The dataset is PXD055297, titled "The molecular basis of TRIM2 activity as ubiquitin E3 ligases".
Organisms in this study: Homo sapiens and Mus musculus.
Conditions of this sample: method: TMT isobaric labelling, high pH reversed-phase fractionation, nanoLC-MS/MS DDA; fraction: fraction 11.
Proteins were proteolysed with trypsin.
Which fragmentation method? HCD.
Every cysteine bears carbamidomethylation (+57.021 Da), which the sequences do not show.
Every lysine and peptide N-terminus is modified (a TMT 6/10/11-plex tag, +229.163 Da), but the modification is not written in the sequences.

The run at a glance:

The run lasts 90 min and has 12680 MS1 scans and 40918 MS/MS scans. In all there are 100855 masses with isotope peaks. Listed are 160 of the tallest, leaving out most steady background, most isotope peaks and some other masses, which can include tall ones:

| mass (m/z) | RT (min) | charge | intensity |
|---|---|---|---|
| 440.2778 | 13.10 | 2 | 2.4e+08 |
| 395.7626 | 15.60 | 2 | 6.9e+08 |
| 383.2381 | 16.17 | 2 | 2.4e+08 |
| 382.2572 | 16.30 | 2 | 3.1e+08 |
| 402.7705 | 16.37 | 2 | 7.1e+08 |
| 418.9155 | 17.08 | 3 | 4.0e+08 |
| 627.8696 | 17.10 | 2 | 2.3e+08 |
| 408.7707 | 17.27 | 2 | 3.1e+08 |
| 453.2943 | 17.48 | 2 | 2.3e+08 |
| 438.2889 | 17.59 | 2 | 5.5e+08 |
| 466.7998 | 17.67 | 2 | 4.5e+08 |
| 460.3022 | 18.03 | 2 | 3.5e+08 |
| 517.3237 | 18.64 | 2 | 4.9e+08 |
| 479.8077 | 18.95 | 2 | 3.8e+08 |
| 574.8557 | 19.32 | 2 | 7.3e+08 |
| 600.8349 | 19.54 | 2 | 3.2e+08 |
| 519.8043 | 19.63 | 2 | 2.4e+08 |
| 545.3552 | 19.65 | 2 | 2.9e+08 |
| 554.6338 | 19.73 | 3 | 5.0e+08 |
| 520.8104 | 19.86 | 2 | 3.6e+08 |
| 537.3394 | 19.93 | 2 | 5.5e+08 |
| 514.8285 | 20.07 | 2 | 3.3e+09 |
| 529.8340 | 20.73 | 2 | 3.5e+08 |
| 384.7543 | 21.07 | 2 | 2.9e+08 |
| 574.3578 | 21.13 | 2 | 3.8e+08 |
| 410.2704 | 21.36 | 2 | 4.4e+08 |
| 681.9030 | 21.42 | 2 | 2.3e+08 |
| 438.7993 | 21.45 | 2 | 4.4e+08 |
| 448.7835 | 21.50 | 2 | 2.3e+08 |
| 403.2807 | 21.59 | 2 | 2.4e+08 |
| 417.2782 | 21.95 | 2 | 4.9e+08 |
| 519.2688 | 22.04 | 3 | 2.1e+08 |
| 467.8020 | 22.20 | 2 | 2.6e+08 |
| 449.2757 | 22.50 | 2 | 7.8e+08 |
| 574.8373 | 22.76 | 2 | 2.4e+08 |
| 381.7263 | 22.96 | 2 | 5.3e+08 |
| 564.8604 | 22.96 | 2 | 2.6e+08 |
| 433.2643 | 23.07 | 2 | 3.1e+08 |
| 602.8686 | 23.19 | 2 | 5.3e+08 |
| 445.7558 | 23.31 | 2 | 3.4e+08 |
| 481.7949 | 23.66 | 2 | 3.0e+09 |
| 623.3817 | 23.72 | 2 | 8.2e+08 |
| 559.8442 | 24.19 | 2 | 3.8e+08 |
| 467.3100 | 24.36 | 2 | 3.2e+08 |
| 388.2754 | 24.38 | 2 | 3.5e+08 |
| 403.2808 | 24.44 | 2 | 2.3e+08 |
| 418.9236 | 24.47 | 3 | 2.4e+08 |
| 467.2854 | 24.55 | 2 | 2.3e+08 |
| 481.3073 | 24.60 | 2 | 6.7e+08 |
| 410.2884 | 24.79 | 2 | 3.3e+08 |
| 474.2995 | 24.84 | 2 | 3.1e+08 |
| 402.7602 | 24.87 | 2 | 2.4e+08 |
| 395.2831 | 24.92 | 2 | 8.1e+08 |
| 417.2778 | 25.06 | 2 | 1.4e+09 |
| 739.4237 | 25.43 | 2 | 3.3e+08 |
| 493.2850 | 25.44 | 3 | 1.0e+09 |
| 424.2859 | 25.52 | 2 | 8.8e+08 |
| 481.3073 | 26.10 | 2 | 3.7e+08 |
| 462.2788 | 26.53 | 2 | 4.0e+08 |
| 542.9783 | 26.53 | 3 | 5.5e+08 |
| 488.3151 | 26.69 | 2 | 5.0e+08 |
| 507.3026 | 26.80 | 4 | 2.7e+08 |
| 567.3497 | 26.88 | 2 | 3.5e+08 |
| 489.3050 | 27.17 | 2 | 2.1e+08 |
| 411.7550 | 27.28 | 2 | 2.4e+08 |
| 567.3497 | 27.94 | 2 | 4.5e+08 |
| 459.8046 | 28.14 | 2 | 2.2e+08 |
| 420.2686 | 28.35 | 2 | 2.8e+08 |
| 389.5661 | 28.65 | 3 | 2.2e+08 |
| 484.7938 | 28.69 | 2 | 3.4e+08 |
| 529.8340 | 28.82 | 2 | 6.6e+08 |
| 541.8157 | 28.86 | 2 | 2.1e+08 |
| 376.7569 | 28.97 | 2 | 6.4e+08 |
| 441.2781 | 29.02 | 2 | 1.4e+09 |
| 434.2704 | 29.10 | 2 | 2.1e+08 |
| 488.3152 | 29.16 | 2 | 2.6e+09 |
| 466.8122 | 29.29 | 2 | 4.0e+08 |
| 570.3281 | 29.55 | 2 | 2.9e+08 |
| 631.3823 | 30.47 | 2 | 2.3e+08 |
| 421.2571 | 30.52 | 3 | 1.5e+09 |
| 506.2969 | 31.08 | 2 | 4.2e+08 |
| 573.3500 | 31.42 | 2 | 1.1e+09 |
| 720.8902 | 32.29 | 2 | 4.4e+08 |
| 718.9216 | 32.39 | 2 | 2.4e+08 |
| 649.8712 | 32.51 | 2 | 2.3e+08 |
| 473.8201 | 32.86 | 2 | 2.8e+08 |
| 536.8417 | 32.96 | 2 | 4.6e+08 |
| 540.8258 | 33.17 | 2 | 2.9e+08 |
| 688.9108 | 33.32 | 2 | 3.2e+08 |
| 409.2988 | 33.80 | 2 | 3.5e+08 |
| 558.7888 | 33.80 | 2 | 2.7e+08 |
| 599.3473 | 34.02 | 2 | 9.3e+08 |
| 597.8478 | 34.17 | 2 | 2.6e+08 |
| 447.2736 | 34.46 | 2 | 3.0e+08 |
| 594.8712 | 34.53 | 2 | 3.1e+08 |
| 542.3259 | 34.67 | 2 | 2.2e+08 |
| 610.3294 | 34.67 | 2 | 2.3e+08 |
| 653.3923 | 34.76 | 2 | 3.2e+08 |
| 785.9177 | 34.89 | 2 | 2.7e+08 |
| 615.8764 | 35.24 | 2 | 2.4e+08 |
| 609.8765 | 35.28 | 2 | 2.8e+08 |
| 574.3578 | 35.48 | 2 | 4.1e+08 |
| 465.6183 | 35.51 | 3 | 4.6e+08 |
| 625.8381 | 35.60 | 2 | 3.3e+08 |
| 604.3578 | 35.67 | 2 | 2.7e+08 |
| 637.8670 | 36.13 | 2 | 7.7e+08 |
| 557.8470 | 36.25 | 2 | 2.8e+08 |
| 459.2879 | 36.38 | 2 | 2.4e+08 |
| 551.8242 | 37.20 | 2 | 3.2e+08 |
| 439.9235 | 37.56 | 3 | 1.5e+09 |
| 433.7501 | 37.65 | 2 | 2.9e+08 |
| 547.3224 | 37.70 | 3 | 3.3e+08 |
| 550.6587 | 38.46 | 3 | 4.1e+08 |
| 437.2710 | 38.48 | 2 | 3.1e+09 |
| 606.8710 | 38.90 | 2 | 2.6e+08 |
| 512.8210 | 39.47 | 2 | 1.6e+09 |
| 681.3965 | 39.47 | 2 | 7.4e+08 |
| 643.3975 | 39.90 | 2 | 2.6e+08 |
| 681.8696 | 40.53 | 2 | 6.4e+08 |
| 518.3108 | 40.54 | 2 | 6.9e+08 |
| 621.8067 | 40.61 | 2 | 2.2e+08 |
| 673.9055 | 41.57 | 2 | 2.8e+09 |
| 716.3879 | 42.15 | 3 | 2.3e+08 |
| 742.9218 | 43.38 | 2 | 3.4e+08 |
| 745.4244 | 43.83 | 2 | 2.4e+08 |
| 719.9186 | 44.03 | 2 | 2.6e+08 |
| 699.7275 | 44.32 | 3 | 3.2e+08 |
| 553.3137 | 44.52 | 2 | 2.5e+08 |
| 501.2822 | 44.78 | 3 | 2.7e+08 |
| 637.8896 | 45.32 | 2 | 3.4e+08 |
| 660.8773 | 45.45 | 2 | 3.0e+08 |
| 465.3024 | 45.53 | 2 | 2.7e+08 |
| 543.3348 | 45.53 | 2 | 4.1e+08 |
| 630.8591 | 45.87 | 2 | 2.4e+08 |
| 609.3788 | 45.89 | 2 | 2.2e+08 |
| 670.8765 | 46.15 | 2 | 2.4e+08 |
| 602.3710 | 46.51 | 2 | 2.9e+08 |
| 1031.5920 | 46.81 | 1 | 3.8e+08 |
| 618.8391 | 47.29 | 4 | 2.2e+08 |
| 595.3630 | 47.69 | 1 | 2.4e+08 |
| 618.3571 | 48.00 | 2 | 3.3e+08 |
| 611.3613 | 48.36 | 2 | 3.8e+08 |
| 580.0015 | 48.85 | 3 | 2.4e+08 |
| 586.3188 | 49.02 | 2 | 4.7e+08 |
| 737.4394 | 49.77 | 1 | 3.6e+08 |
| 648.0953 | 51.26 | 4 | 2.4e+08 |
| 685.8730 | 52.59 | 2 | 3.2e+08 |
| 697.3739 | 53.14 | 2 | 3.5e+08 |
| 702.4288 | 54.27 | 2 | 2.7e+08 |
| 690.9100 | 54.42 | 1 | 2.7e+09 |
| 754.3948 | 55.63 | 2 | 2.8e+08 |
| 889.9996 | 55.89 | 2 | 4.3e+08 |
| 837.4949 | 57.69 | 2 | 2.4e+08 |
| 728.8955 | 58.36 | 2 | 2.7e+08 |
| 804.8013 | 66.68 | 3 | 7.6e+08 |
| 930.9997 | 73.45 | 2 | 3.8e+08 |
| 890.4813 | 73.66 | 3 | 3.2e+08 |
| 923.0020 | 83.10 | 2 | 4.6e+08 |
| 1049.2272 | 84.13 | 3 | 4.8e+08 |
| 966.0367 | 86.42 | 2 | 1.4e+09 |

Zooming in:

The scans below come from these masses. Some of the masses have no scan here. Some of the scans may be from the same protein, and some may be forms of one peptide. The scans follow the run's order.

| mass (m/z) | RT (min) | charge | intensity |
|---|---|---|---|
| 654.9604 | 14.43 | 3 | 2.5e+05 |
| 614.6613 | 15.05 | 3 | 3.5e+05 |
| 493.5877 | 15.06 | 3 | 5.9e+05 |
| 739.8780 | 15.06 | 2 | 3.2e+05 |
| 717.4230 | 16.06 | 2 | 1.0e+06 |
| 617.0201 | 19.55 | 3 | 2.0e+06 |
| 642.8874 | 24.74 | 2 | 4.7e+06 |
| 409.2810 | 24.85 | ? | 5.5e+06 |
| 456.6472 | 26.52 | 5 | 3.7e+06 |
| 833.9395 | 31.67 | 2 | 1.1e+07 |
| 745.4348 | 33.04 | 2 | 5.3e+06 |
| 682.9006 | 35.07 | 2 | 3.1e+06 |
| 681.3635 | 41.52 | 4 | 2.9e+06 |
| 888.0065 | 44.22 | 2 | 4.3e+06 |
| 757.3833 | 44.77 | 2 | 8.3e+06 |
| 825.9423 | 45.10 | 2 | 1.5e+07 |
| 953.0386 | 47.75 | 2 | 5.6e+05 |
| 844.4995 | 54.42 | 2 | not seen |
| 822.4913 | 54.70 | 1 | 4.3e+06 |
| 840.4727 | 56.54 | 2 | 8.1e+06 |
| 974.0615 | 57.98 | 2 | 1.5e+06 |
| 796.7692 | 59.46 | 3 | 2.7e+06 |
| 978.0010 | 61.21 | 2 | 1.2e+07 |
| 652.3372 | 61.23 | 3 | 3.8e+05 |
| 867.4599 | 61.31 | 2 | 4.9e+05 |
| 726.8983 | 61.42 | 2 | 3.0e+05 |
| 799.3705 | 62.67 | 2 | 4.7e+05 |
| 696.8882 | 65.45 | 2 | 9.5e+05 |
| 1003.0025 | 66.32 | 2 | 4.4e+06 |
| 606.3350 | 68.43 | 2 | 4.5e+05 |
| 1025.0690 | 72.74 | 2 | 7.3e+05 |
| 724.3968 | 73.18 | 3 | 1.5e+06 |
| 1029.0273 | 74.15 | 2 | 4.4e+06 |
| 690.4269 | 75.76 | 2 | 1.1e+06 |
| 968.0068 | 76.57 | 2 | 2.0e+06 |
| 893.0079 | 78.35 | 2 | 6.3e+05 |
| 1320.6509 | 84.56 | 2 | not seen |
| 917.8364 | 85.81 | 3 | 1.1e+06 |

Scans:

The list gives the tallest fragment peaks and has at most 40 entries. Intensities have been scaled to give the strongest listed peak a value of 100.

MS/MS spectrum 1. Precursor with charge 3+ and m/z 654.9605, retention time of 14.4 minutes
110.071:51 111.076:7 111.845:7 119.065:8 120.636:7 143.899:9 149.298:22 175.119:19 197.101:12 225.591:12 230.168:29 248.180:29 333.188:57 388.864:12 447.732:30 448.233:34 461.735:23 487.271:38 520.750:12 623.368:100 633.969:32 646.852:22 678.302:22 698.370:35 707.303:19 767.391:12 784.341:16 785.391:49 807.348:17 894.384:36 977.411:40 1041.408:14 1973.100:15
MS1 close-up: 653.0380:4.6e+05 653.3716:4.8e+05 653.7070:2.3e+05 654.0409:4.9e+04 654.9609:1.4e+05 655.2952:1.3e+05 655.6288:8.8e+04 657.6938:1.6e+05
Call: QEPGGSHM(ox)SETEDTGR
Estimated confidence: firm, 99%
Could also be: none close
Peak annotations:
ion	m/z
y1 +R	175.119
y3 +TG	333.188
y6 +TED	678.302
y7 +E	807.348
y8 +S	894.384
y9 +M(ox)	1041.408
b2 +QE	487.271
b5 +PGG	698.370
b6 +S	785.391
b7++ +H	461.735
y9-CH4SO	977.411
b6-H2O	767.391
immonium H	110.071
whole tag	230.168
immonium H isotope	111.076

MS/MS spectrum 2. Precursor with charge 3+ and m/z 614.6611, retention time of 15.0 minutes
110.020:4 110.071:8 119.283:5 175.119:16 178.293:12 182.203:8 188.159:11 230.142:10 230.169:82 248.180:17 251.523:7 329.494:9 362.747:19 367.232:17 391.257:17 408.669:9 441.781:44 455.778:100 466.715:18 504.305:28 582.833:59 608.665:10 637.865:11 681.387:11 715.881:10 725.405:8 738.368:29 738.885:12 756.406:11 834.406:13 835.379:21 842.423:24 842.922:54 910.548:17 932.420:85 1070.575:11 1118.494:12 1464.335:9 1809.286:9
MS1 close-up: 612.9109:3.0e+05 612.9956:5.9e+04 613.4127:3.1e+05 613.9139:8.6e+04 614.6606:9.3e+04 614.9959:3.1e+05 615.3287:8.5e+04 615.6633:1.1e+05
Call: HKGEPPTSSCQR
Estimated confidence: firm, 99%
Could also be: none close
Peak annotations:
ion	m/z
y1 +R	175.119
y7	835.379
y8 +P	932.420
y8++	466.715
y10 +GE	1118.494
b1 +H	367.232
b2++ +K	362.747
b3++ +G	391.257
b4 +E	910.548
b4++	455.778
b5++ +P	504.305
b8-H2O++	637.865
b9-H2O++	681.387
immonium H	110.071
whole tag	230.169

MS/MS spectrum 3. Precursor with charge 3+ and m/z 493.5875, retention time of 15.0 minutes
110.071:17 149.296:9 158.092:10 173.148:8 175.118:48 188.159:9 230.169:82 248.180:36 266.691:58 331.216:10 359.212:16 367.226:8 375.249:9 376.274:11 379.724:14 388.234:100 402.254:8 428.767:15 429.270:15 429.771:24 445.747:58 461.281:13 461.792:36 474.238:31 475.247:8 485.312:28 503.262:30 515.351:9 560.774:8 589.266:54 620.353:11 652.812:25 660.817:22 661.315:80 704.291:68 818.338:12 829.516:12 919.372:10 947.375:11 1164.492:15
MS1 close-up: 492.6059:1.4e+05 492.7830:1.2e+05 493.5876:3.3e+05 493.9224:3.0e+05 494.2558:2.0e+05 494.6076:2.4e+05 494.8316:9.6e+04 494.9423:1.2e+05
Call: EDDDNEKR
Estimated confidence: firm, 99%
Could also be: none close
Peak annotations:
ion	m/z
y1 +R	175.118
y2++ +K	266.691
y3++ +E	331.216
y4++ +N	388.234
y5++ +D	445.747
y6++ +D	503.262
y7++ +D	560.774
b1 +E	359.212
b2 +D	474.238
b3 +D	589.266
b4 +D	704.291
b5 +N	818.338
b6 +E	947.375
y1-NH3	158.092
y2-NH3	515.351
y4-NH3++	379.724
whole tag	230.169

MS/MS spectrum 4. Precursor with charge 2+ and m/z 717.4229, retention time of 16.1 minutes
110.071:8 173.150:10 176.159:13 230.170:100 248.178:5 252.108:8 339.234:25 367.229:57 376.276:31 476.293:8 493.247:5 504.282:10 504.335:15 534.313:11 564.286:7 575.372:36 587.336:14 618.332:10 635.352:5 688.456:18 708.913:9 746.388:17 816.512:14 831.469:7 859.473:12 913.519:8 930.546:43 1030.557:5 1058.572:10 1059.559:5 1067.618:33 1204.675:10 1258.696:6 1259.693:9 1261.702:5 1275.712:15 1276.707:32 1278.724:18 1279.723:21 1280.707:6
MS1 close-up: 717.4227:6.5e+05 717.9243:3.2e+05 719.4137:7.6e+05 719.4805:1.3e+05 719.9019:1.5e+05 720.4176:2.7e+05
Call: HHNQLAQK
Estimated confidence: firm, 99%
Could also be: none close
Peak annotations:
ion	m/z
y1 +K	376.276
y2 +Q	504.335
y3 +A	575.372
y4 +L	688.456
y5 +Q	816.512
y7 +HN	1067.618
y7++	534.313
b1 +H	367.229
b3 +HN	618.332
b4 +Q	746.388
b5 +L	859.473
b7 +AQ	1058.572
a1	339.234
a2	476.293
precursor-NH3++	708.913
int(HN)	252.108
immonium H	110.071
whole tag	230.170

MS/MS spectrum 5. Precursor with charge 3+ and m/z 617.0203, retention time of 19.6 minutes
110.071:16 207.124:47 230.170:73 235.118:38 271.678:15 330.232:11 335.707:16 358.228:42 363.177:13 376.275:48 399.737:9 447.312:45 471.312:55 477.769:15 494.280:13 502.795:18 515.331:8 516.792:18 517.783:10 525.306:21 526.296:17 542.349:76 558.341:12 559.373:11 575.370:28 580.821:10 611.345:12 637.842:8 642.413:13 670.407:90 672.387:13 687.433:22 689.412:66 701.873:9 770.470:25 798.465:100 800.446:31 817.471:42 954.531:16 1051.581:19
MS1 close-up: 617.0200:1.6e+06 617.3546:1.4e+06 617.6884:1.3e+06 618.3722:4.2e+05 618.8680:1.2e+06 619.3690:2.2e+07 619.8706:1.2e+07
Call: QLAQQPHQNQAK
Estimated confidence: firm, 99%
Could also be: none close
Peak annotations:
ion	m/z
y1 +K	376.275
y2 +A	447.312
y3 +Q	575.370
y4 +N	689.412
y5 +Q	817.471
y6 +H	954.531
y6++	477.769
y7 +P	1051.581
y7++	526.296
b1 +Q	358.228
b2 +L	471.312
b3 +A	542.349
b4 +Q	670.407
b5 +Q	798.465
b7++ +PH	516.792
b8++ +Q	580.821
b9++ +N	637.842
b10++ +Q	701.873
y3-NH3	558.341
y4-NH3	672.387
y5-NH3	800.446
y7-NH3++	517.783
a1	330.232
a4	642.413
a5	770.470
precursor-NH3+++	611.345
int(PH-CO)	207.124
int(PH)	235.118
int(QPH)	363.177
immonium H	110.071
whole tag	230.170

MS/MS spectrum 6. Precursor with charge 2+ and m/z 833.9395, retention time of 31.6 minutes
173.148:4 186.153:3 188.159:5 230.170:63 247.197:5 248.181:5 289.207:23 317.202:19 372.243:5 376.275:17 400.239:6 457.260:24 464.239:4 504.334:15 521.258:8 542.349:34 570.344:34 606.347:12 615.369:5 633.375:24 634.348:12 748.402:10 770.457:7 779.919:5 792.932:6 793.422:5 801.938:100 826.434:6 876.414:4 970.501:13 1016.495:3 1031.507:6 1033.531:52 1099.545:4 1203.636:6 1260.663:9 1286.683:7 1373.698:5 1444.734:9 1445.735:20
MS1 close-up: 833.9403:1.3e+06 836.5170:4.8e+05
Call: SM(ox)GLPTSDEQK
Estimated confidence: firm, 99%
Could also be: none close
Peak annotations:
ion	m/z
y1 +K	376.275
y2 +Q	504.334
y3 +E	633.375
y4 +D	748.402
y7 +PTS	1033.531
y9 +GL	1203.636
b1 +S	317.202
b2 +M(ox)	464.239
b3 +G	521.258
b4 +L	634.348
y3-H2O	615.369
y10-CH4SO	1286.683
b2-CH4SO	400.239
b3-CH4SO	457.260
b4-CH4SO	570.344
b8-CH4SO	970.501
b8-H2O	1016.495
b9-CH4SO	1099.545
a1	289.207
a4	606.347
precursor-CH4SO++	801.938
whole tag	230.170

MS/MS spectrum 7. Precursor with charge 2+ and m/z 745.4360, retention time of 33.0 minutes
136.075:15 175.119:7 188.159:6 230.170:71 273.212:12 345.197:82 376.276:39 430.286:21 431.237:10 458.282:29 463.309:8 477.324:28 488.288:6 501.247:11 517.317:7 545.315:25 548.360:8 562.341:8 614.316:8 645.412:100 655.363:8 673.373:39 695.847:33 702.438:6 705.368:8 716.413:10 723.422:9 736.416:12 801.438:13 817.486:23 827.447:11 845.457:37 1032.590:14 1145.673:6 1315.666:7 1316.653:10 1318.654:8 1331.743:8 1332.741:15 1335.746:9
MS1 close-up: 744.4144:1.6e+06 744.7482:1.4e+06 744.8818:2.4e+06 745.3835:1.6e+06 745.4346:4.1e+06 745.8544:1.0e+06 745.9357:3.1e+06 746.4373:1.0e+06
Call: DISQATPATK
Estimated confidence: firm, 99%
Could also be: none close
Peak annotations:
ion	m/z
y1 +K	376.276
y2 +T	477.324
y3 +A	548.360
y4 +P	645.412
y8	1032.590
y9 +I	1145.673
b1 +D	345.197
b2 +I	458.282
b3 +S	545.315
b4 +Q	673.373
b6 +AT	845.457
b4-H2O	655.363
b6-H2O	827.447
a2	430.286
a3	517.317
whole tag	230.170

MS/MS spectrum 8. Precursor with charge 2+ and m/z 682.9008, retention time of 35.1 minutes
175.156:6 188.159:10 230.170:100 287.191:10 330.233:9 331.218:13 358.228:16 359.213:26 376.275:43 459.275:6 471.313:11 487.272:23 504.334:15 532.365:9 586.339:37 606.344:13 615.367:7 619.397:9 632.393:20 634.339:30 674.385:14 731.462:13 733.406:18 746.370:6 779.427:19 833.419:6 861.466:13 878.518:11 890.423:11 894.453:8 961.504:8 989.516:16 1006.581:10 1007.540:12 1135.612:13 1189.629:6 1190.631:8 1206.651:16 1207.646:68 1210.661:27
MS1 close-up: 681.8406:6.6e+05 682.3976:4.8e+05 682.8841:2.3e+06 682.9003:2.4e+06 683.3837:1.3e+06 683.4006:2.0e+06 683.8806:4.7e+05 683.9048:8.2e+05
Call: EQFVQQK
Estimated confidence: firm, 99%
Could also be: none close
Peak annotations:
ion	m/z
y1 +K	376.275
y2 +Q	504.334
y3 +Q	632.393
y4 +V	731.462
y6 +QF	1006.581
b1 +E	359.213
b2 +Q	487.272
b3 +F	634.339
b4 +V	733.406
b5 +Q	861.466
b6 +Q	989.516
y3-NH3	615.367
a1	331.218
a2	459.275
a3	606.344
precursor-NH3++	674.385
whole tag	230.170

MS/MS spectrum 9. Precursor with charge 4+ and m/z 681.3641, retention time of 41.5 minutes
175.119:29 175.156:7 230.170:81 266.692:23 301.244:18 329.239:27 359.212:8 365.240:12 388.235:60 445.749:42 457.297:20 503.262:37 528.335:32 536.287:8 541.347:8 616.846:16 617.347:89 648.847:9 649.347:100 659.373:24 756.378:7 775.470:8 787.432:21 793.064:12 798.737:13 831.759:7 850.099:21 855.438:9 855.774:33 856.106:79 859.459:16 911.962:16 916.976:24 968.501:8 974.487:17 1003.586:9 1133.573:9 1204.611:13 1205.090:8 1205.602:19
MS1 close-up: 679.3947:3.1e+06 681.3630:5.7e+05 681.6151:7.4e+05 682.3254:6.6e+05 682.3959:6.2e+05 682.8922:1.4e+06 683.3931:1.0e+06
Against scan 3, the neutral mass is about 1243.69 Da heavier. Shared peaks include scan 3's y1, y2++, y4++, y5++ and y6++.
Call: VQAMQISEKEDDDNEKR
Estimated confidence: firm, 99%
Could also be: none close
Peak annotations:
ion	m/z
y1 +R	175.119
y2++ +K	266.692
y4++ +NE	388.235
y5++ +D	445.749
y6++ +D	503.262
y9+++ +KED	536.287
y11++ +SE	911.962
y12++ +I	968.501
y15++ +AMQ	1133.573
y16+++ +Q	798.737
b1 +V	329.239
b2 +Q	457.297
b3 +A	528.335
b4 +M	659.373
b5 +Q	787.432
b11++	859.459
b12++ +D	916.976
b13++ +D	974.487
a1	301.244
whole tag	230.170

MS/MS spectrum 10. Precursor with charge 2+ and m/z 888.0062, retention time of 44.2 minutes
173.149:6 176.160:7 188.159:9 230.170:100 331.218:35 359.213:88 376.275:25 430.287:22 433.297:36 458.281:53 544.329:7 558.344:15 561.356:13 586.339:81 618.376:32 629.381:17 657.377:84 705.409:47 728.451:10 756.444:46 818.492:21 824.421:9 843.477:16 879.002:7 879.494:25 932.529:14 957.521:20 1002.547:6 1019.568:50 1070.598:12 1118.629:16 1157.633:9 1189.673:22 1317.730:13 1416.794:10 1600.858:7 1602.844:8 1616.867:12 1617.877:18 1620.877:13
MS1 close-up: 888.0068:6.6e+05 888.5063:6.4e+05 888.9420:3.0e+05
Call: EVQAVSNLSGQGK
Estimated confidence: firm, 99%
Could also be: none close
Peak annotations:
ion	m/z
y1 +K	376.275
y2 +G	433.297
y3 +Q	561.356
y4 +G	618.376
y5 +S	705.409
y6 +L	818.492
y7 +N	932.529
y8 +S	1019.568
y9 +V	1118.629
y10 +A	1189.673
y11 +Q	1317.730
y12 +V	1416.794
b1 +E	359.213
b2 +V	458.281
b3 +Q	586.339
b4 +A	657.377
b5 +V	756.444
b6 +S	843.477
b7 +N	957.521
b8 +L	1070.598
b9 +S	1157.633
y3-NH3	544.329
y8-NH3	1002.547
a1	331.218
a2	430.287
a3	558.344
a4	629.381
a5	728.451
precursor-H2O++	879.002
precursor-NH3++	879.494
whole tag	230.170

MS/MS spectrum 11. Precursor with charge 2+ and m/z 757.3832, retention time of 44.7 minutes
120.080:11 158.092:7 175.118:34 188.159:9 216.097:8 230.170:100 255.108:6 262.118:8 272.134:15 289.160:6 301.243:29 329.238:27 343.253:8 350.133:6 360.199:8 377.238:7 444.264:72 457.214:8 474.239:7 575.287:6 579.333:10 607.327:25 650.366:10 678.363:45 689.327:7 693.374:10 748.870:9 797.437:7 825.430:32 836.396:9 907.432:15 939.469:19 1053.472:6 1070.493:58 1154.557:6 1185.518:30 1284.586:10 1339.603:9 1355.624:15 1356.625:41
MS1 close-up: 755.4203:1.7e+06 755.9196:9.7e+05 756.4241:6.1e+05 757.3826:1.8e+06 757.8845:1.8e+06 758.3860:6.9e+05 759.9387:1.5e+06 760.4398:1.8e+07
Call: VDYAFNTNANR
Estimated confidence: firm, 99%
Could also be: none close
Peak annotations:
ion	m/z
y1 +R	175.118
y2 +N	289.160
y3 +A	360.199
y4 +N	474.239
y5 +T	575.287
y6 +N	689.327
y7 +F	836.396
y8 +A	907.432
y9 +Y	1070.493
y10 +D	1185.518
b1 +V	329.238
b2 +D	444.264
b3 +Y	607.327
b4 +A	678.363
b5 +F	825.430
b6 +N	939.469
b8 +TN	1154.557
y1-NH3	158.092
y2-NH3	272.134
y4-NH3	457.214
y9-NH3	1053.472
a1	301.243
a3	579.333
a4	650.366
a5	797.437
precursor-NH3++	748.870
int(NT)	216.097
int(FN)	262.118
int(DYA)	350.133
immonium F	120.080
whole tag	230.170

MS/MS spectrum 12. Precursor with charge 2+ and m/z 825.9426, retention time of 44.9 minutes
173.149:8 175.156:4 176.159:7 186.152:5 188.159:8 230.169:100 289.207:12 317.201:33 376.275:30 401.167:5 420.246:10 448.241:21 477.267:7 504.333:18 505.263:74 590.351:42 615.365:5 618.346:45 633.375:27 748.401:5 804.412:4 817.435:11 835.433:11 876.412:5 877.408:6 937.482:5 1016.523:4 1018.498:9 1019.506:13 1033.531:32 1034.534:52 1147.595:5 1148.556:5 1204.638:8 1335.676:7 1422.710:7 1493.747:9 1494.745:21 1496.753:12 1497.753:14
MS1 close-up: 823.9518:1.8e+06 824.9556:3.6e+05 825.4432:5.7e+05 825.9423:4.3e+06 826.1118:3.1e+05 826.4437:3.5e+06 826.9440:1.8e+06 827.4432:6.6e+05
Compared with scan 6, the neutral mass is about 15.99 Da lighter. The peaks in common include that scan's b1, y1, y2, y3, y4 and y7. Moved by the same mass: scan 6's b2 to 448.241, b3 to 505.263, b4 to 618.346.
Call: SMGLPTSDEQK
Estimated confidence: firm, 99%
Could also be: none close
Peak annotations:
ion	m/z
y1 +K	376.275
y2 +Q	504.333
y3 +E	633.375
y4 +D	748.401
y5 +S	835.433
y7 +PT	1033.531
b1 +S	317.201
b2 +M	448.241
b3 +G	505.263
b4 +L	618.346
b8	1018.498
y3-H2O	615.365
a1	289.207
a2	420.246
a3	477.267
a4	590.351
int(PTSD)	401.167
whole tag	230.169

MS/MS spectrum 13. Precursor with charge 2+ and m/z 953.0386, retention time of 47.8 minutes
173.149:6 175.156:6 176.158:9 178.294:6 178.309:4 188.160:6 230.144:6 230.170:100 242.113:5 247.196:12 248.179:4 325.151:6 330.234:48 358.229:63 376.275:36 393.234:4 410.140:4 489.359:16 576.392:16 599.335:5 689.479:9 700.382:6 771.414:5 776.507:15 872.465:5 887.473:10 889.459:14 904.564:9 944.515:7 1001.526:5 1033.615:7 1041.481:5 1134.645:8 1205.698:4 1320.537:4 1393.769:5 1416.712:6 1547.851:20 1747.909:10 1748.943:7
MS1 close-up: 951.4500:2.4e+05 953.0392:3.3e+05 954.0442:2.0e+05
Call: QPGSTATEQSLSLK
Estimated confidence: firm, 99%
Could also be: none close
Peak annotations:
ion	m/z
y1 +K	376.275
y2 +L	489.359
y3 +S	576.392
y4 +L	689.479
y5 +S	776.507
y6 +Q	904.564
y7 +E	1033.615
y8 +T	1134.645
y9 +A	1205.698
y11 +ST	1393.769
y13 +PG	1547.851
b1 +Q	358.229
b4 +PGS	599.335
b5 +T	700.382
b6 +A	771.414
b7 +T	872.465
b12	1416.712
a1	330.234
precursor-NH3++	944.515
int(PGS)	242.113
whole tag	230.170

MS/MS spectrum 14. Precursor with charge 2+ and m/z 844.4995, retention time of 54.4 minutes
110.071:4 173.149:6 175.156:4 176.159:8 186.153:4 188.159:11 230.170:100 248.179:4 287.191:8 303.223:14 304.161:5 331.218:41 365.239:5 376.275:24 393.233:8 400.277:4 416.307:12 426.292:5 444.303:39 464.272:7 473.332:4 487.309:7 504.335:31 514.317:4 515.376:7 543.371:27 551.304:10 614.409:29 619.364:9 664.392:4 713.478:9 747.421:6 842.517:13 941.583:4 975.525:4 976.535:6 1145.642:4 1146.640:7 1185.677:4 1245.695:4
Call: TIVAVEVQDQK
Estimated confidence: firm, 99%
Could also be: none close
Peak annotations:
ion	m/z
y1 +K	376.275
y2 +Q	504.335
y3 +D	619.364
y4 +Q	747.421
y6 +EV	975.525
y8 +AV	1145.642
b1 +T	331.218
b2 +I	444.303
b3 +V	543.371
b4 +A	614.409
b5 +V	713.478
b6 +E	842.517
b7 +V	941.583
y2-NH3	487.309
b2-H2O	426.292
a1	303.223
a2	416.307
a3	515.376
whole tag	230.170

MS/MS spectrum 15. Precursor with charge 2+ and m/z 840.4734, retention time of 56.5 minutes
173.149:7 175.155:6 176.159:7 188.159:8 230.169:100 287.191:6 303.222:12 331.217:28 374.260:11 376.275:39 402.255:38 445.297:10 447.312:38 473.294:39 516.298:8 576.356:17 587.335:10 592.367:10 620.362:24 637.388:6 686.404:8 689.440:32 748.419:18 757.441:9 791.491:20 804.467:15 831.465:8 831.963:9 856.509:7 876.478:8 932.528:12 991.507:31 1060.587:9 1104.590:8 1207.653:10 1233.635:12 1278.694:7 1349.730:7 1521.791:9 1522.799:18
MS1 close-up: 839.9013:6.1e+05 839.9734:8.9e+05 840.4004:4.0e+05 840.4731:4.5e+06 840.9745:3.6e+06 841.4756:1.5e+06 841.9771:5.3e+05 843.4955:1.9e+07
Call: TAAFQQDLEAK
Estimated confidence: firm, 99%
Could also be: none close
Peak annotations:
ion	m/z
y1 +K	376.275
y2 +A	447.312
y3 +E	576.356
y4 +L	689.440
y5 +D	804.467
y6 +Q	932.528
y7 +Q	1060.587
y8 +F	1207.653
y9 +A	1278.694
y10 +A	1349.730
b1 +T	331.217
b2 +A	402.255
b3 +A	473.294
b4 +F	620.362
b5 +Q	748.419
b6 +Q	876.478
b7 +D	991.507
b8 +L	1104.590
b9 +E	1233.635
a1	303.222
a2	374.260
a3	445.297
a4	592.367
precursor-H2O++	831.465
precursor-NH3++	831.963
whole tag	230.169

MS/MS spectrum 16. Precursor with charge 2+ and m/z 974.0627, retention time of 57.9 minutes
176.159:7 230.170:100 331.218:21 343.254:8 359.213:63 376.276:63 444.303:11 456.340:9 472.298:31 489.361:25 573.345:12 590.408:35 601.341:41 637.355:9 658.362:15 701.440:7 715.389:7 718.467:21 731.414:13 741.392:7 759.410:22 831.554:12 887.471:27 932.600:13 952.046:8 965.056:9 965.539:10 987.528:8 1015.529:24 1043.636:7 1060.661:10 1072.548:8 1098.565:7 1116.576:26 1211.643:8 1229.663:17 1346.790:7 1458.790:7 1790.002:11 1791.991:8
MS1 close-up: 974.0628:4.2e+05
Call: ELEGTQQTLQTIK
Estimated confidence: firm, 99%
Could also be: none close
Peak annotations:
ion	m/z
y1 +K	376.276
y2 +I	489.361
y3 +T	590.408
y4 +Q	718.467
y5 +L	831.554
y6 +T	932.600
y7 +Q	1060.661
y10 +GTQ	1346.790
b1 +E	359.213
b2 +L	472.298
b3 +E	601.341
b4 +G	658.362
b5 +T	759.410
b6 +Q	887.471
b7 +Q	1015.529
b8 +T	1116.576
b9 +L	1229.663
y4-NH3	701.440
y7-NH3	1043.636
b8-H2O	1098.565
b9-H2O	1211.643
a1	331.218
a2	444.303
a3	573.345
a5	731.414
a7	987.528
precursor-H2O++	965.056
whole tag	230.170

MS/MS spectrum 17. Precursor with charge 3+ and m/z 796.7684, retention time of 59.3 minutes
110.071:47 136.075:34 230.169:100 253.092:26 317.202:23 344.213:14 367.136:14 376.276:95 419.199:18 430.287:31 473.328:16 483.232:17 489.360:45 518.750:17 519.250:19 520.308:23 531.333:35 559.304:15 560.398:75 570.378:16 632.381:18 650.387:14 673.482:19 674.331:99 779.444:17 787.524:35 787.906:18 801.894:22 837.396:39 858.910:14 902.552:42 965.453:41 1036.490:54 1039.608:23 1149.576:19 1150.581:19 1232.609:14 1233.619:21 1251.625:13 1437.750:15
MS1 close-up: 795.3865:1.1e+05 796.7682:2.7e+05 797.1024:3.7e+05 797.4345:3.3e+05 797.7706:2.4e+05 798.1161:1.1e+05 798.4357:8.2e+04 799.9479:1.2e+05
Call: NSQDYQALTVHDNLAIK
Estimated confidence: firm, 99%
Could also be: none close
Peak annotations:
ion	m/z
y1 +K	376.276
y2 +I	489.360
y3 +A	560.398
y4 +L	673.482
y5 +N	787.524
y6 +D	902.552
y7 +H	1039.608
y7++	520.308
b1 +N	344.213
b3 +SQ	559.304
b4 +D	674.331
b5 +Y	837.396
b6 +Q	965.453
b7 +A	1036.490
b8 +L	1149.576
b9-H2O	1232.609
int(HD)	253.092
int(HDN)	367.136
immonium H	110.071
immonium Y	136.075
whole tag	230.169
b8 isotope	1150.581

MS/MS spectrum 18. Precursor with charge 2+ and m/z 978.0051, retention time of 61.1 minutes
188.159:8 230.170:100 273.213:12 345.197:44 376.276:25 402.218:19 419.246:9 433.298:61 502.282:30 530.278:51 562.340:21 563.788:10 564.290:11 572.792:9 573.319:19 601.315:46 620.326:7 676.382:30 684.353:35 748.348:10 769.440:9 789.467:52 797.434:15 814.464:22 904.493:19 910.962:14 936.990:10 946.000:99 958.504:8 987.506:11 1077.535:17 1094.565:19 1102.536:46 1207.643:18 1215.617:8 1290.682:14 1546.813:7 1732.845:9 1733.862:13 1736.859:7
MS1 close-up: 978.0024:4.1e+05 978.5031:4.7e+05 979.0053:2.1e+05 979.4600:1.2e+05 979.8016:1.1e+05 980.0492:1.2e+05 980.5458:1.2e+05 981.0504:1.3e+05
Call: DGQAM(ox)LW(kyn)DLNEGK
Estimated confidence: good, 90%
Could also be: none close
Peak annotations:
ion	m/z
y1 +K	376.276
y2 +G	433.298
y3 +E	562.340
y4 +N	676.382
y5 +L	789.467
y6 +D	904.493
y7 +W(kyn)	1094.565
y8 +L	1207.643
b1 +D	345.197
b2 +G	402.218
b3 +Q	530.278
b4 +A	601.315
b5 +M(ox)	748.348
y7-NH3	1077.535
y9-CH4SO	1290.682
y12-CH4SO	1546.813
b5-CH4SO	684.353
b6-CH4SO	797.434
b7-CH4SO	987.506
b8-CH4SO	1102.536
b9-CH4SO	1215.617
a3	502.282
a4	573.319
precursor-CH4SO++	946.000
whole tag	230.170

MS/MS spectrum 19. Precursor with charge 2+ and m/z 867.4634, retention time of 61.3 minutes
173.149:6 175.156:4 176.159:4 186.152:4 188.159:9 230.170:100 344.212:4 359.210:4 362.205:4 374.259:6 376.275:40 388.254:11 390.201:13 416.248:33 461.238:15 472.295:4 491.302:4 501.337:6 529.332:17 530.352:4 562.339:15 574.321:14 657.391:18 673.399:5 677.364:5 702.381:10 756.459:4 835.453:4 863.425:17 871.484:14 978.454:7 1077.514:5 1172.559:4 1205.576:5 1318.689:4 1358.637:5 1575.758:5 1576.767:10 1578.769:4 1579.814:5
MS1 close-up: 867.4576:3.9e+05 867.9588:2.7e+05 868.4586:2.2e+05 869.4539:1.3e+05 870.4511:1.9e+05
Call: WIQVDGEDADK
Estimated confidence: firm, 99%
Could also be: none close
Peak annotations:
ion	m/z
y1 +K	376.275
y2 +D	491.302
y3 +A	562.339
y4 +D	677.364
y6 +GE	863.425
y7 +D	978.454
y8 +V	1077.514
y9 +Q	1205.576
b1 +W	416.248
b2 +I	529.332
b3 +Q	657.391
b4 +V	756.459
b5 +D	871.484
b10	1358.637
a1	388.254
a2	501.337
whole tag	230.170

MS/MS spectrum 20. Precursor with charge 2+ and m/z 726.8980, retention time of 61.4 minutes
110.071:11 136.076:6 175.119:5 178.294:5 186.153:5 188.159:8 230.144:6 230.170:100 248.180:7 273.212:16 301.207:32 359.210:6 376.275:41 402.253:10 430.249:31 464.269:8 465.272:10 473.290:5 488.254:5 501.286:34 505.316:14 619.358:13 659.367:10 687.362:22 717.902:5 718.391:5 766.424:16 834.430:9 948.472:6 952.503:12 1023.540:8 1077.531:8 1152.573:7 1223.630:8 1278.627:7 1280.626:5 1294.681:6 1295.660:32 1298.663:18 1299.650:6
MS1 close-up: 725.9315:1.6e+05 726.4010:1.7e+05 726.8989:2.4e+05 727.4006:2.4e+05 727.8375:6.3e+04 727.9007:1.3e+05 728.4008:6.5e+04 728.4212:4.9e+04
Call: AEAWFNEK
Estimated confidence: firm, 99%
Could also be: none close
Peak annotations:
ion	m/z
y1 +K	376.275
y2 +E	505.316
y3 +N	619.358
y4 +F	766.424
y5 +W	952.503
y6 +A	1023.540
y7 +E	1152.573
b1 +A	301.207
b2 +E	430.249
b3 +A	501.286
b4 +W	687.362
b5 +F	834.430
b6 +N	948.472
a1	273.212
a2	402.253
a3	473.290
a4	659.367
whole tag	230.170

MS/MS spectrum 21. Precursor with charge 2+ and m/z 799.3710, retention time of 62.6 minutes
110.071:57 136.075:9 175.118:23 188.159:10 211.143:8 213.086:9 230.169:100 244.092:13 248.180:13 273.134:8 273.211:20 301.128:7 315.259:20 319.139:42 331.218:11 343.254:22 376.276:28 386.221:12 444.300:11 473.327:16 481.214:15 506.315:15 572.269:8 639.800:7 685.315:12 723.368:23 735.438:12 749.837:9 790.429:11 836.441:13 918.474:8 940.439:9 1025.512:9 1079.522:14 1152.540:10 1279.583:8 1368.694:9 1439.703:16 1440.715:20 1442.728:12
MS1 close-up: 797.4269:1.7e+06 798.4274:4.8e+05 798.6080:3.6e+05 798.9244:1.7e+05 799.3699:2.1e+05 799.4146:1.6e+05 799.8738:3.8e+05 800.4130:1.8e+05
Call: unassigned

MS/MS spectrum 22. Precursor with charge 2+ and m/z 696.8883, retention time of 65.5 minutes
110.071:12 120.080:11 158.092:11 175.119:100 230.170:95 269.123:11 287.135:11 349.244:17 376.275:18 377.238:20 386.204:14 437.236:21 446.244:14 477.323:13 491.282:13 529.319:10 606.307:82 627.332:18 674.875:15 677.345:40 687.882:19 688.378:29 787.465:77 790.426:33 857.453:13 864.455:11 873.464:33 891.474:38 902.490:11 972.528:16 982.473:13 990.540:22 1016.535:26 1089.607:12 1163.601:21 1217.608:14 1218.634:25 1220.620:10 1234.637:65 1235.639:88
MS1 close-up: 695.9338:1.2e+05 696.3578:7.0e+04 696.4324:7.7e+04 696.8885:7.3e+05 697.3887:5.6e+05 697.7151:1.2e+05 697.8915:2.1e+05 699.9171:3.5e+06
Call: FNDALTVVER
Estimated confidence: firm, 99%
Could also be: none close
Peak annotations:
ion	m/z
y1 +R	175.119
y7	787.465
y8 +D	902.490
y9 +N	1016.535
b1 +F	377.238
b2 +N	491.282
b3 +D	606.307
b4 +A	677.345
b5 +L	790.426
b6 +T	891.474
b7 +V	990.540
b8 +V	1089.607
y1-NH3	158.092
y2-NH3	287.135
y3-NH3	386.204
b6-H2O	873.464
b7-H2O	972.528
a1	349.244
precursor-H2O++	687.882
precursor-NH3++	688.378
immonium F	120.080
whole tag	230.170

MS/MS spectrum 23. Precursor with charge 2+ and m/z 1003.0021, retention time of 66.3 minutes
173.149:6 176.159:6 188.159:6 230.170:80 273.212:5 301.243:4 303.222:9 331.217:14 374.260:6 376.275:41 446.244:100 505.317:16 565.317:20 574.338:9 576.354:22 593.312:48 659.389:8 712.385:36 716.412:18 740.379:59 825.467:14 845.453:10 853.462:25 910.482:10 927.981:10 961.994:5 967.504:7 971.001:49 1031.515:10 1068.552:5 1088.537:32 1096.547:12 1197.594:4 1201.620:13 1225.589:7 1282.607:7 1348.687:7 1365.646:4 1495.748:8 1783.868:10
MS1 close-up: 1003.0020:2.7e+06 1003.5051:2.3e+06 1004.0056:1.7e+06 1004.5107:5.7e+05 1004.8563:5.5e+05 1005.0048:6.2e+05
Call: TDFFIGGEEGM(ox)AEK
Estimated confidence: firm, 99%
Could also be: none close
Peak annotations:
ion	m/z
y1 +K	376.275
y2 +E	505.317
y3 +A	576.354
b1 +T	331.217
b2 +D	446.244
b3 +F	593.312
b4 +F	740.379
b5 +I	853.462
b6 +G	910.482
b7 +G	967.504
b8 +E	1096.547
b9 +E	1225.589
b10 +G	1282.607
y4-CH4SO	659.389
y5-CH4SO	716.412
y6-CH4SO	845.453
y8-CH4SO	1031.515
y9-CH4SO	1088.537
y10-CH4SO	1201.620
y11-CH4SO	1348.687
b11-CH4SO	1365.646
a1	303.222
a3	565.317
a4	712.385
a5	825.467
a8	1068.552
a9	1197.594
precursor-CH4SO++	971.001
whole tag	230.170

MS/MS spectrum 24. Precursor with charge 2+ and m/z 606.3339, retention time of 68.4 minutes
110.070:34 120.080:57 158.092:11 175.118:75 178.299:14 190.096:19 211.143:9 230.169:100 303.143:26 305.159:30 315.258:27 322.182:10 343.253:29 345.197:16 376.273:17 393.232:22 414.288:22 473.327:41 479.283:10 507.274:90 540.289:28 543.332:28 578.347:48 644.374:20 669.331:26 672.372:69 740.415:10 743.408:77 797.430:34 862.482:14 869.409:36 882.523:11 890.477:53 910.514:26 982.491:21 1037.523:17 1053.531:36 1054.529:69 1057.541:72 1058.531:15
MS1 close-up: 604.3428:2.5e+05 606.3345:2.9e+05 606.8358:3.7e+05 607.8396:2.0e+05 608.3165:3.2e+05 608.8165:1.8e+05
Call: LAEEAFFR
Estimated confidence: firm, 99%
Could also be: none close
Peak annotations:
ion	m/z
y1 +R	175.118
y2 +F	322.182
y4 +AF	540.289
y5 +E	669.331
y7 +AE	869.409
b1 +L	343.253
b2 +A	414.288
b3 +E	543.332
b4 +E	672.372
b5 +A	743.408
b6 +F	890.477
y1-NH3	158.092
y2-NH3	305.159
a1	315.258
a4	644.374
a6	862.482
immonium F	120.080
whole tag	230.169

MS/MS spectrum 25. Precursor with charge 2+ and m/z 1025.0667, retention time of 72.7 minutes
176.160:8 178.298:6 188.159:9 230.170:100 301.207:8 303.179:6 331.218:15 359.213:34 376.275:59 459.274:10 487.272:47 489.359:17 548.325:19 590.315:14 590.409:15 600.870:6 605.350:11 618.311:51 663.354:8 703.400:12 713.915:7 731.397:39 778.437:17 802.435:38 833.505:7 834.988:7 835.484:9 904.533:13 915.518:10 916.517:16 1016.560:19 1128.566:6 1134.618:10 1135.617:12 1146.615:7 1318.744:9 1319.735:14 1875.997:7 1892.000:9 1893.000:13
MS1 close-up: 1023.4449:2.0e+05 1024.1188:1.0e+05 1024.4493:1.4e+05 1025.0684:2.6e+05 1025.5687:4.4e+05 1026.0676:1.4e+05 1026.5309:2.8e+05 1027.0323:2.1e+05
Call: EQMIALTEANETLK
Estimated confidence: firm, 99%
Could also be: none close
Peak annotations:
ion	m/z
y1 +K	376.275
y2 +L	489.359
y3 +T	590.409
y6 +ANE	904.533
y8 +TE	1134.618
y10 +AL	1318.744
b1 +E	359.213
b2 +Q	487.272
b3 +M	618.311
b4 +I	731.397
b5 +A	802.435
b6 +L	915.518
b7 +T	1016.560
a1	331.218
a2	459.274
a3	590.315
a4	703.400
whole tag	230.170
y8 isotope	1135.617
y10 isotope	1319.735

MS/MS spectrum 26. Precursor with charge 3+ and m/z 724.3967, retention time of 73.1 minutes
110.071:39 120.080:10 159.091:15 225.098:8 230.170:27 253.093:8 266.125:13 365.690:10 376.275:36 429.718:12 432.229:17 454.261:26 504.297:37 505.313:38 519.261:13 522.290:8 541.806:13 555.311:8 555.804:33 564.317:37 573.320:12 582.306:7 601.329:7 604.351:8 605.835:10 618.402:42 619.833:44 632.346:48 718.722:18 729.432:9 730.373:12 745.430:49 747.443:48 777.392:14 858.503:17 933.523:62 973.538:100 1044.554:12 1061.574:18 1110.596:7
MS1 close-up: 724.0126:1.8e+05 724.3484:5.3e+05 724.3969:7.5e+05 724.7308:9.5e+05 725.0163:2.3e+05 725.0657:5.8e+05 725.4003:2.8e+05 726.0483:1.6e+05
Call: SDSLILDHQWELEK
Estimated confidence: firm, 99%
Could also be: none close
Peak annotations:
ion	m/z
y1 +K	376.275
y2 +E	505.313
y3 +L	618.402
y4 +E	747.443
y5 +W	933.523
y6 +Q	1061.574
b2 +SD	432.229
b3 +S	519.261
b4 +L	632.346
b5 +I	745.430
b7 +LD	973.538
b8 +H	1110.596
b8++	555.804
b9++ +Q	619.833
b11++ +WE	777.392
y4-H2O	729.432
y6-NH3	1044.554
y6-H2O++	522.290
a4	604.351
precursor-NH3+++	718.722
int(DH-CO)	225.098
int(DH)	253.093
int(HQ)	266.125
immonium H	110.071
immonium W	159.091
whole tag	230.170

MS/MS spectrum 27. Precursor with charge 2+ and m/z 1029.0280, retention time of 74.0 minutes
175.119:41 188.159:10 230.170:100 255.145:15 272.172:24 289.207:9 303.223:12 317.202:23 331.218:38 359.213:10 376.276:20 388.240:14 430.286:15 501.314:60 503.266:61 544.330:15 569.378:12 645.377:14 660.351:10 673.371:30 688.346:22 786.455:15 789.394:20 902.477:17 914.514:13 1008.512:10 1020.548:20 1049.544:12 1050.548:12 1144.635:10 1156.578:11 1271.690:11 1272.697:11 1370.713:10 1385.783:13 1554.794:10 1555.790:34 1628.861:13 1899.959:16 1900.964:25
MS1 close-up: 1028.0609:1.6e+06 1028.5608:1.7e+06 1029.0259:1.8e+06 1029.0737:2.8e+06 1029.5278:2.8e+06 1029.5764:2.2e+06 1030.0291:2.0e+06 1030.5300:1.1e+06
Call: SADGQTLFAGYTDNLVR
Estimated confidence: firm, 99%
Could also be: none close
Peak annotations:
ion	m/z
y1 +R	175.119
y4 +NLV	501.314
y9	1008.512
y14	1554.794
b1 +S	317.202
b2 +A	388.240
b3 +D	503.266
b5 +GQ	688.346
b6 +T	789.394
b7 +L	902.477
b8 +F	1049.544
a1	289.207
a5	660.351
whole tag	230.170
b8 isotope	1050.548

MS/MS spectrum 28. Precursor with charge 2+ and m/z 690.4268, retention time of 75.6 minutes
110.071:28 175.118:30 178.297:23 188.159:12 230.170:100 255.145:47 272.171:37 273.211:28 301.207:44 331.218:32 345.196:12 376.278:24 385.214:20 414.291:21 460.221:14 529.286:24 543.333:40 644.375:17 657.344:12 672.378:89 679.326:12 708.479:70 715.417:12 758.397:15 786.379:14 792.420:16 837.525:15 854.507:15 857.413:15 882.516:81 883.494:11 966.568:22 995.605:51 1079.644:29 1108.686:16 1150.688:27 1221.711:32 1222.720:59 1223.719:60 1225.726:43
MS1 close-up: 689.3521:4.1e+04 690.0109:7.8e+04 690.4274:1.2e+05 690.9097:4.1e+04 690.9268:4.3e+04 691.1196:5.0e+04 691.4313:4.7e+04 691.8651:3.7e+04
Call: ALEEPLLLPR
Estimated confidence: firm, 99%
Could also be: none close
Peak annotations:
ion	m/z
y1 +R	175.118
y2 +P	272.171
y6	708.479
y7 +E	837.525
y8 +E	966.568
y9 +L	1079.644
b1 +A	301.207
b2 +L	414.291
b3 +E	543.333
b4 +E	672.378
b6 +PL	882.516
b7 +L	995.605
b8 +L	1108.686
y2-NH3	255.145
a1	273.211
whole tag	230.170

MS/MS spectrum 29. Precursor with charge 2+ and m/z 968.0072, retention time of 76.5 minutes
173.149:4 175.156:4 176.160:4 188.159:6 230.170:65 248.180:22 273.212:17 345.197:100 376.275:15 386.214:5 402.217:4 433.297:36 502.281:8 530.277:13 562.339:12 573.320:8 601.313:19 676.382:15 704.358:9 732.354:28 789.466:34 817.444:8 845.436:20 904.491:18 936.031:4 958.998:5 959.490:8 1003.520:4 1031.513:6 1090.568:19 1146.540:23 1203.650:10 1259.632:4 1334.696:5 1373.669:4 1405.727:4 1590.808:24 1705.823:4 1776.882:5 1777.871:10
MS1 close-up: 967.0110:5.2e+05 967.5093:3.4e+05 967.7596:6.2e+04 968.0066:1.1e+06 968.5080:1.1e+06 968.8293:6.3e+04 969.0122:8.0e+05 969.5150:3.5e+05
Compared with scan 18, the neutral mass is about 20.00 Da lighter. Shared peaks include that scan's b3, b4, y1, y2, y3, y4, y5 and y6.
Call: DGQAMLWDLNEGK
Estimated confidence: firm, 99%
Could also be: none close
Peak annotations:
ion	m/z
y1 +K	376.275
y2 +G	433.297
y3 +E	562.339
y4 +N	676.382
y5 +L	789.466
y6 +D	904.491
y7 +W	1090.568
y8 +L	1203.650
y9 +M	1334.696
y10 +A	1405.727
y12 +GQ	1590.808
b1 +D	345.197
b2 +G	402.217
b3 +Q	530.277
b4 +A	601.313
b5 +M	732.354
b6 +L	845.436
b7 +W	1031.513
b8 +D	1146.540
b9 +L	1259.632
b10 +N	1373.669
a3	502.281
a4	573.320
a5	704.358
a6	817.444
a7	1003.520
precursor-H2O++	958.998
precursor-NH3++	959.490
whole tag	230.170

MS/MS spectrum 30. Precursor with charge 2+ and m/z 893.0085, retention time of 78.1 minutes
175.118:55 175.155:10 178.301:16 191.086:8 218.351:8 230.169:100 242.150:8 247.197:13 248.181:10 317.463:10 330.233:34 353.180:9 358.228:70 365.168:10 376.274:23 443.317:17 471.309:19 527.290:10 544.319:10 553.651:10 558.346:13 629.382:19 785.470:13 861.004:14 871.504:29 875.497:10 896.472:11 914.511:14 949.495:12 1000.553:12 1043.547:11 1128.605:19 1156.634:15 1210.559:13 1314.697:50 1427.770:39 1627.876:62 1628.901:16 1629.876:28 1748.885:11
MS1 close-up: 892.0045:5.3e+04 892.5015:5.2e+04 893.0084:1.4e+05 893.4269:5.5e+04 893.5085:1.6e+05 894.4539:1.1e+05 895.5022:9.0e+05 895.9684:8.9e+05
Call: QISALEEQLQQIR
Estimated confidence: firm, 99%
Could also be: none close
Peak annotations:
ion	m/z
y1 +R	175.118
y4 +QQI	544.319
y6 +QL	785.470
y7 +E	914.511
y8 +E	1043.547
y9 +L	1156.634
y11 +SA	1314.697
y12 +I	1427.770
b1 +Q	358.228
b2 +I	471.309
b3 +S	558.346
b4 +A	629.382
b6 +LE	871.504
b7 +E	1000.553
b8 +Q	1128.605
y4-NH3	527.290
a1	330.233
a2	443.317
int(QL)	242.150
whole tag	230.169

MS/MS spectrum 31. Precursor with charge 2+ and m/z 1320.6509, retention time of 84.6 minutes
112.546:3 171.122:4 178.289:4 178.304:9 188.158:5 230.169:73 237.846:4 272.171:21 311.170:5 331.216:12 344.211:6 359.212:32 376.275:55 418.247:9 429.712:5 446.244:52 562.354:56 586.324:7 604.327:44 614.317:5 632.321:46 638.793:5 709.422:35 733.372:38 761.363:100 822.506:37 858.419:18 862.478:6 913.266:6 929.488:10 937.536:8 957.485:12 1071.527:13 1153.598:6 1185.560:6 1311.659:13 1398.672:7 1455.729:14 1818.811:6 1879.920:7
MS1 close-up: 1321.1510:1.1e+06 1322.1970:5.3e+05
Call: ESWEPVNNGSGTSEDLFWK
Estimated confidence: firm, 99%
Could also be: none close
Peak annotations:
ion	m/z
y1 +K	376.275
y2 +W	562.354
y3 +F	709.422
y4 +L	822.506
y5 +D	937.536
y7 +SE	1153.598
y11	1455.729
y15	1879.920
b1 +E	359.212
b2 +S	446.244
b3 +W	632.321
b4 +E	761.363
b5 +P	858.419
b6 +V	957.485
b7 +N	1071.527
b8 +N	1185.560
b3-H2O	614.317
a1	331.216
a2	418.247
a3	604.327
a4	733.372
a6	929.488
int(PVN)	311.170
whole tag	230.169

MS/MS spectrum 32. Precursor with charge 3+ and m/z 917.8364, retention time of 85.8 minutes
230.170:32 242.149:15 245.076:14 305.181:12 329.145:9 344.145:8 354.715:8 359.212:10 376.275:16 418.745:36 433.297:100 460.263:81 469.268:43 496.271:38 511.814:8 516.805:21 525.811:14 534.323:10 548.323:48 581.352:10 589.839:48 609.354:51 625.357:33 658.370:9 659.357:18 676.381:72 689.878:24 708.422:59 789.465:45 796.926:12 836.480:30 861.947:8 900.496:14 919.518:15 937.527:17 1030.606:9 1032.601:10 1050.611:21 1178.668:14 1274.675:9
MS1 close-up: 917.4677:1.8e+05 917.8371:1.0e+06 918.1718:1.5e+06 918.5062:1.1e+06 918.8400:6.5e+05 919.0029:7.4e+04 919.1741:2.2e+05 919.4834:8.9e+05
Call: EHLVQTLQAEVDELQIQDGK
Estimated confidence: firm, 99%
Could also be: none close
Peak annotations:
ion	m/z
y1 +K	376.275
y2 +G	433.297
y3 +D	548.323
y4 +Q	676.381
y5 +I	789.465
y7 +LQ	1030.606
y9 +DE	1274.675
b1 +E	359.212
b2 +H	496.271
b3 +L	609.354
b3++	305.181
b4 +V	708.422
b4++	354.715
b5 +Q	836.480
b5++	418.745
b6 +T	937.527
b6++	469.268
b7 +L	1050.611
b7++	525.811
b8 +Q	1178.668
b8++	589.839
b9++ +A	625.357
b10++ +E	689.878
b12++ +VD	796.926
y4-H2O	658.370
y4-NH3	659.357
y6-NH3	900.496
b6-H2O	919.518
b6-H2O++	460.263
b7-H2O	1032.601
b7-H2O++	516.805
int(LQ)	242.149
int(DE)	245.076
int(QAE)	329.145
int(EVD)	344.145
whole tag	230.170

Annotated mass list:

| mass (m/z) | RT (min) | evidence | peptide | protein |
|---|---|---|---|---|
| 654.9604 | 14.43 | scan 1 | QEPGGSHM(ox)SETEDTGR | Gpatch8 |
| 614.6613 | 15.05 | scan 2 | HKGEPPTSSCQR | Gpatch8 |
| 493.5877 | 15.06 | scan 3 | EDDDNEKR | Cdv3 |
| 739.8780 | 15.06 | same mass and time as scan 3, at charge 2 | EDDDNEKR | Cdv3 |
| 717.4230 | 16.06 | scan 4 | HHNQLAQK | Nudc |
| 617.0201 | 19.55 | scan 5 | QLAQQPHQNQAK | Ncapg |
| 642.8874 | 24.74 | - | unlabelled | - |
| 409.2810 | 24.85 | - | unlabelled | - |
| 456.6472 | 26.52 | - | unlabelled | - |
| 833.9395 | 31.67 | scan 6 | SM(ox)GLPTSDEQK | Nudc |
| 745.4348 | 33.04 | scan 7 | DISQATPATK | Gpatch8 |
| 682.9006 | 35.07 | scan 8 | EQFVQQK | Golga3 |
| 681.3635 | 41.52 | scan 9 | VQAMQISEKEDDDNEKR | Cdv3 |
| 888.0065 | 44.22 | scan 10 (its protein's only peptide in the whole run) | EVQAVSNLSGQGK | Banp (rests on one peptide) |
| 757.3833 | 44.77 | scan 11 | VDYAFNTNANR | Adgrl1 |
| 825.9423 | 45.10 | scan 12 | SMGLPTSDEQK | Nudc |
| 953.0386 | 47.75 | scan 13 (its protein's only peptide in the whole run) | QPGSTATEQSLSLK | Kndc1 (rests on one peptide) |
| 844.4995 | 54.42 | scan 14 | TIVAVEVQDQK | Kif1a |
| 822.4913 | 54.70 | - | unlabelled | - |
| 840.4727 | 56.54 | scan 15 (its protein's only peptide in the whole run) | TAAFQQDLEAK | Ccdc127 (rests on one peptide) |
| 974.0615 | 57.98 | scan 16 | ELEGTQQTLQTIK | Golga3 |
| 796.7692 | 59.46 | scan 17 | NSQDYQALTVHDNLAIK | Ncapg |
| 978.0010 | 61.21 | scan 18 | DGQAM(ox)LW(kyn)DLNEGK | Rack1 |
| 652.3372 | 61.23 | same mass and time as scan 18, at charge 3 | DGQAM(ox)LW(kyn)DLNEGK | Rack1 |
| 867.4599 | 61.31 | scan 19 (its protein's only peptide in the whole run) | WIQVDGEDADK | Ston1 (rests on one peptide) |
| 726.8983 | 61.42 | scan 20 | AEAWFNEK | KRT10 of Homo sapiens (or a close relative), a contaminant |
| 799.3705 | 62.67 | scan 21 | unlabelled | - |
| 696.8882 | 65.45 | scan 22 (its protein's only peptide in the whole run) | FNDALTVVER | Xpo6 (rests on one peptide) |
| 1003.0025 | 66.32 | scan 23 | TDFFIGGEEGM(ox)AEK | Nudc |
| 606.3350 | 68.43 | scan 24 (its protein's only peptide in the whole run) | LAEEAFFR | Furin (rests on one peptide) |
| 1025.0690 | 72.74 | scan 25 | EQMIALTEANETLK | Golga3 |
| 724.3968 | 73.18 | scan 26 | SDSLILDHQWELEK | Kif1a |
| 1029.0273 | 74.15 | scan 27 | SADGQTLFAGYTDNLVR | Rack1 |
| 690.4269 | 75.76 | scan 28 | ALEEPLLLPR | Adgrl1 |
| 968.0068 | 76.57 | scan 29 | DGQAMLWDLNEGK | Rack1 |
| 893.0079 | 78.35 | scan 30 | QISALEEQLQQIR | KRT10 of Homo sapiens (or a close relative), a contaminant |
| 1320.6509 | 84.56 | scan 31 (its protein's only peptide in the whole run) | ESWEPVNNGSGTSEDLFWK | CADPS (or a close relative) (rests on one peptide) |
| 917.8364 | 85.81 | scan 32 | EHLVQTLQAEVDELQIQDGK | Golga3 |

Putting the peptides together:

- Scans 1, 2 and 7: 3 peptides of G patch domain-containing protein 8 (Gpatch8, A2A6A1). These scans cover residues 512-521, 640-655 and 781-792 of its 1505 residues.
- Scans 3 and 9: 2 peptides of Protein CDV3 (Cdv3, Q4VAA2). These scans cover residues 125-141 of its 281 residues.
- Scans 4, 6, 12 and 23: 3 peptides of Nuclear migration protein nudC (Nudc, O35685). These scans cover residues 40-53, 61-68 and 299-309 of its 332 residues.
- Scans 5 and 17: 2 peptides of Non-SMC condensin I complex, subunit G (Ncapg, E9PWG6). These scans cover residues 15-26 and 815-831 of its 1004 residues.
- Scans 8, 16, 25 and 32: 4 peptides of Golgin subfamily A member 3 (Golga3, P55937). These scans cover residues 839-845, 940-953, 1223-1242 and 1313-1325 of its 1487 residues.
- Scans 11 and 28: 2 peptides of Adhesion G protein-coupled receptor L1 (Adgrl1, Q80TR1). These scans cover residues 339-349 and 1331-1340 of its 1466 residues.
- Scans 14 and 26: 2 peptides of Kinesin-like protein KIF1A (Kif1a, P33173). These scans cover residues 783-793 and 1373-1386 of its 1695 residues.
- Scans 18, 27 and 29: 2 peptides of Small ribosomal subunit protein RACK1 (Rack1, P68040). These scans cover residues 213-225 and 292-308 of its 317 residues.
- Scans 20 and 30: 2 peptides of Keratin, type I cytoskeletal 10 (KRT10, P13645, Homo sapiens), a common contaminant. These scans cover residues 336-343 and 410-422 of its 584 residues. 1 of the peptides could also come from a close relative.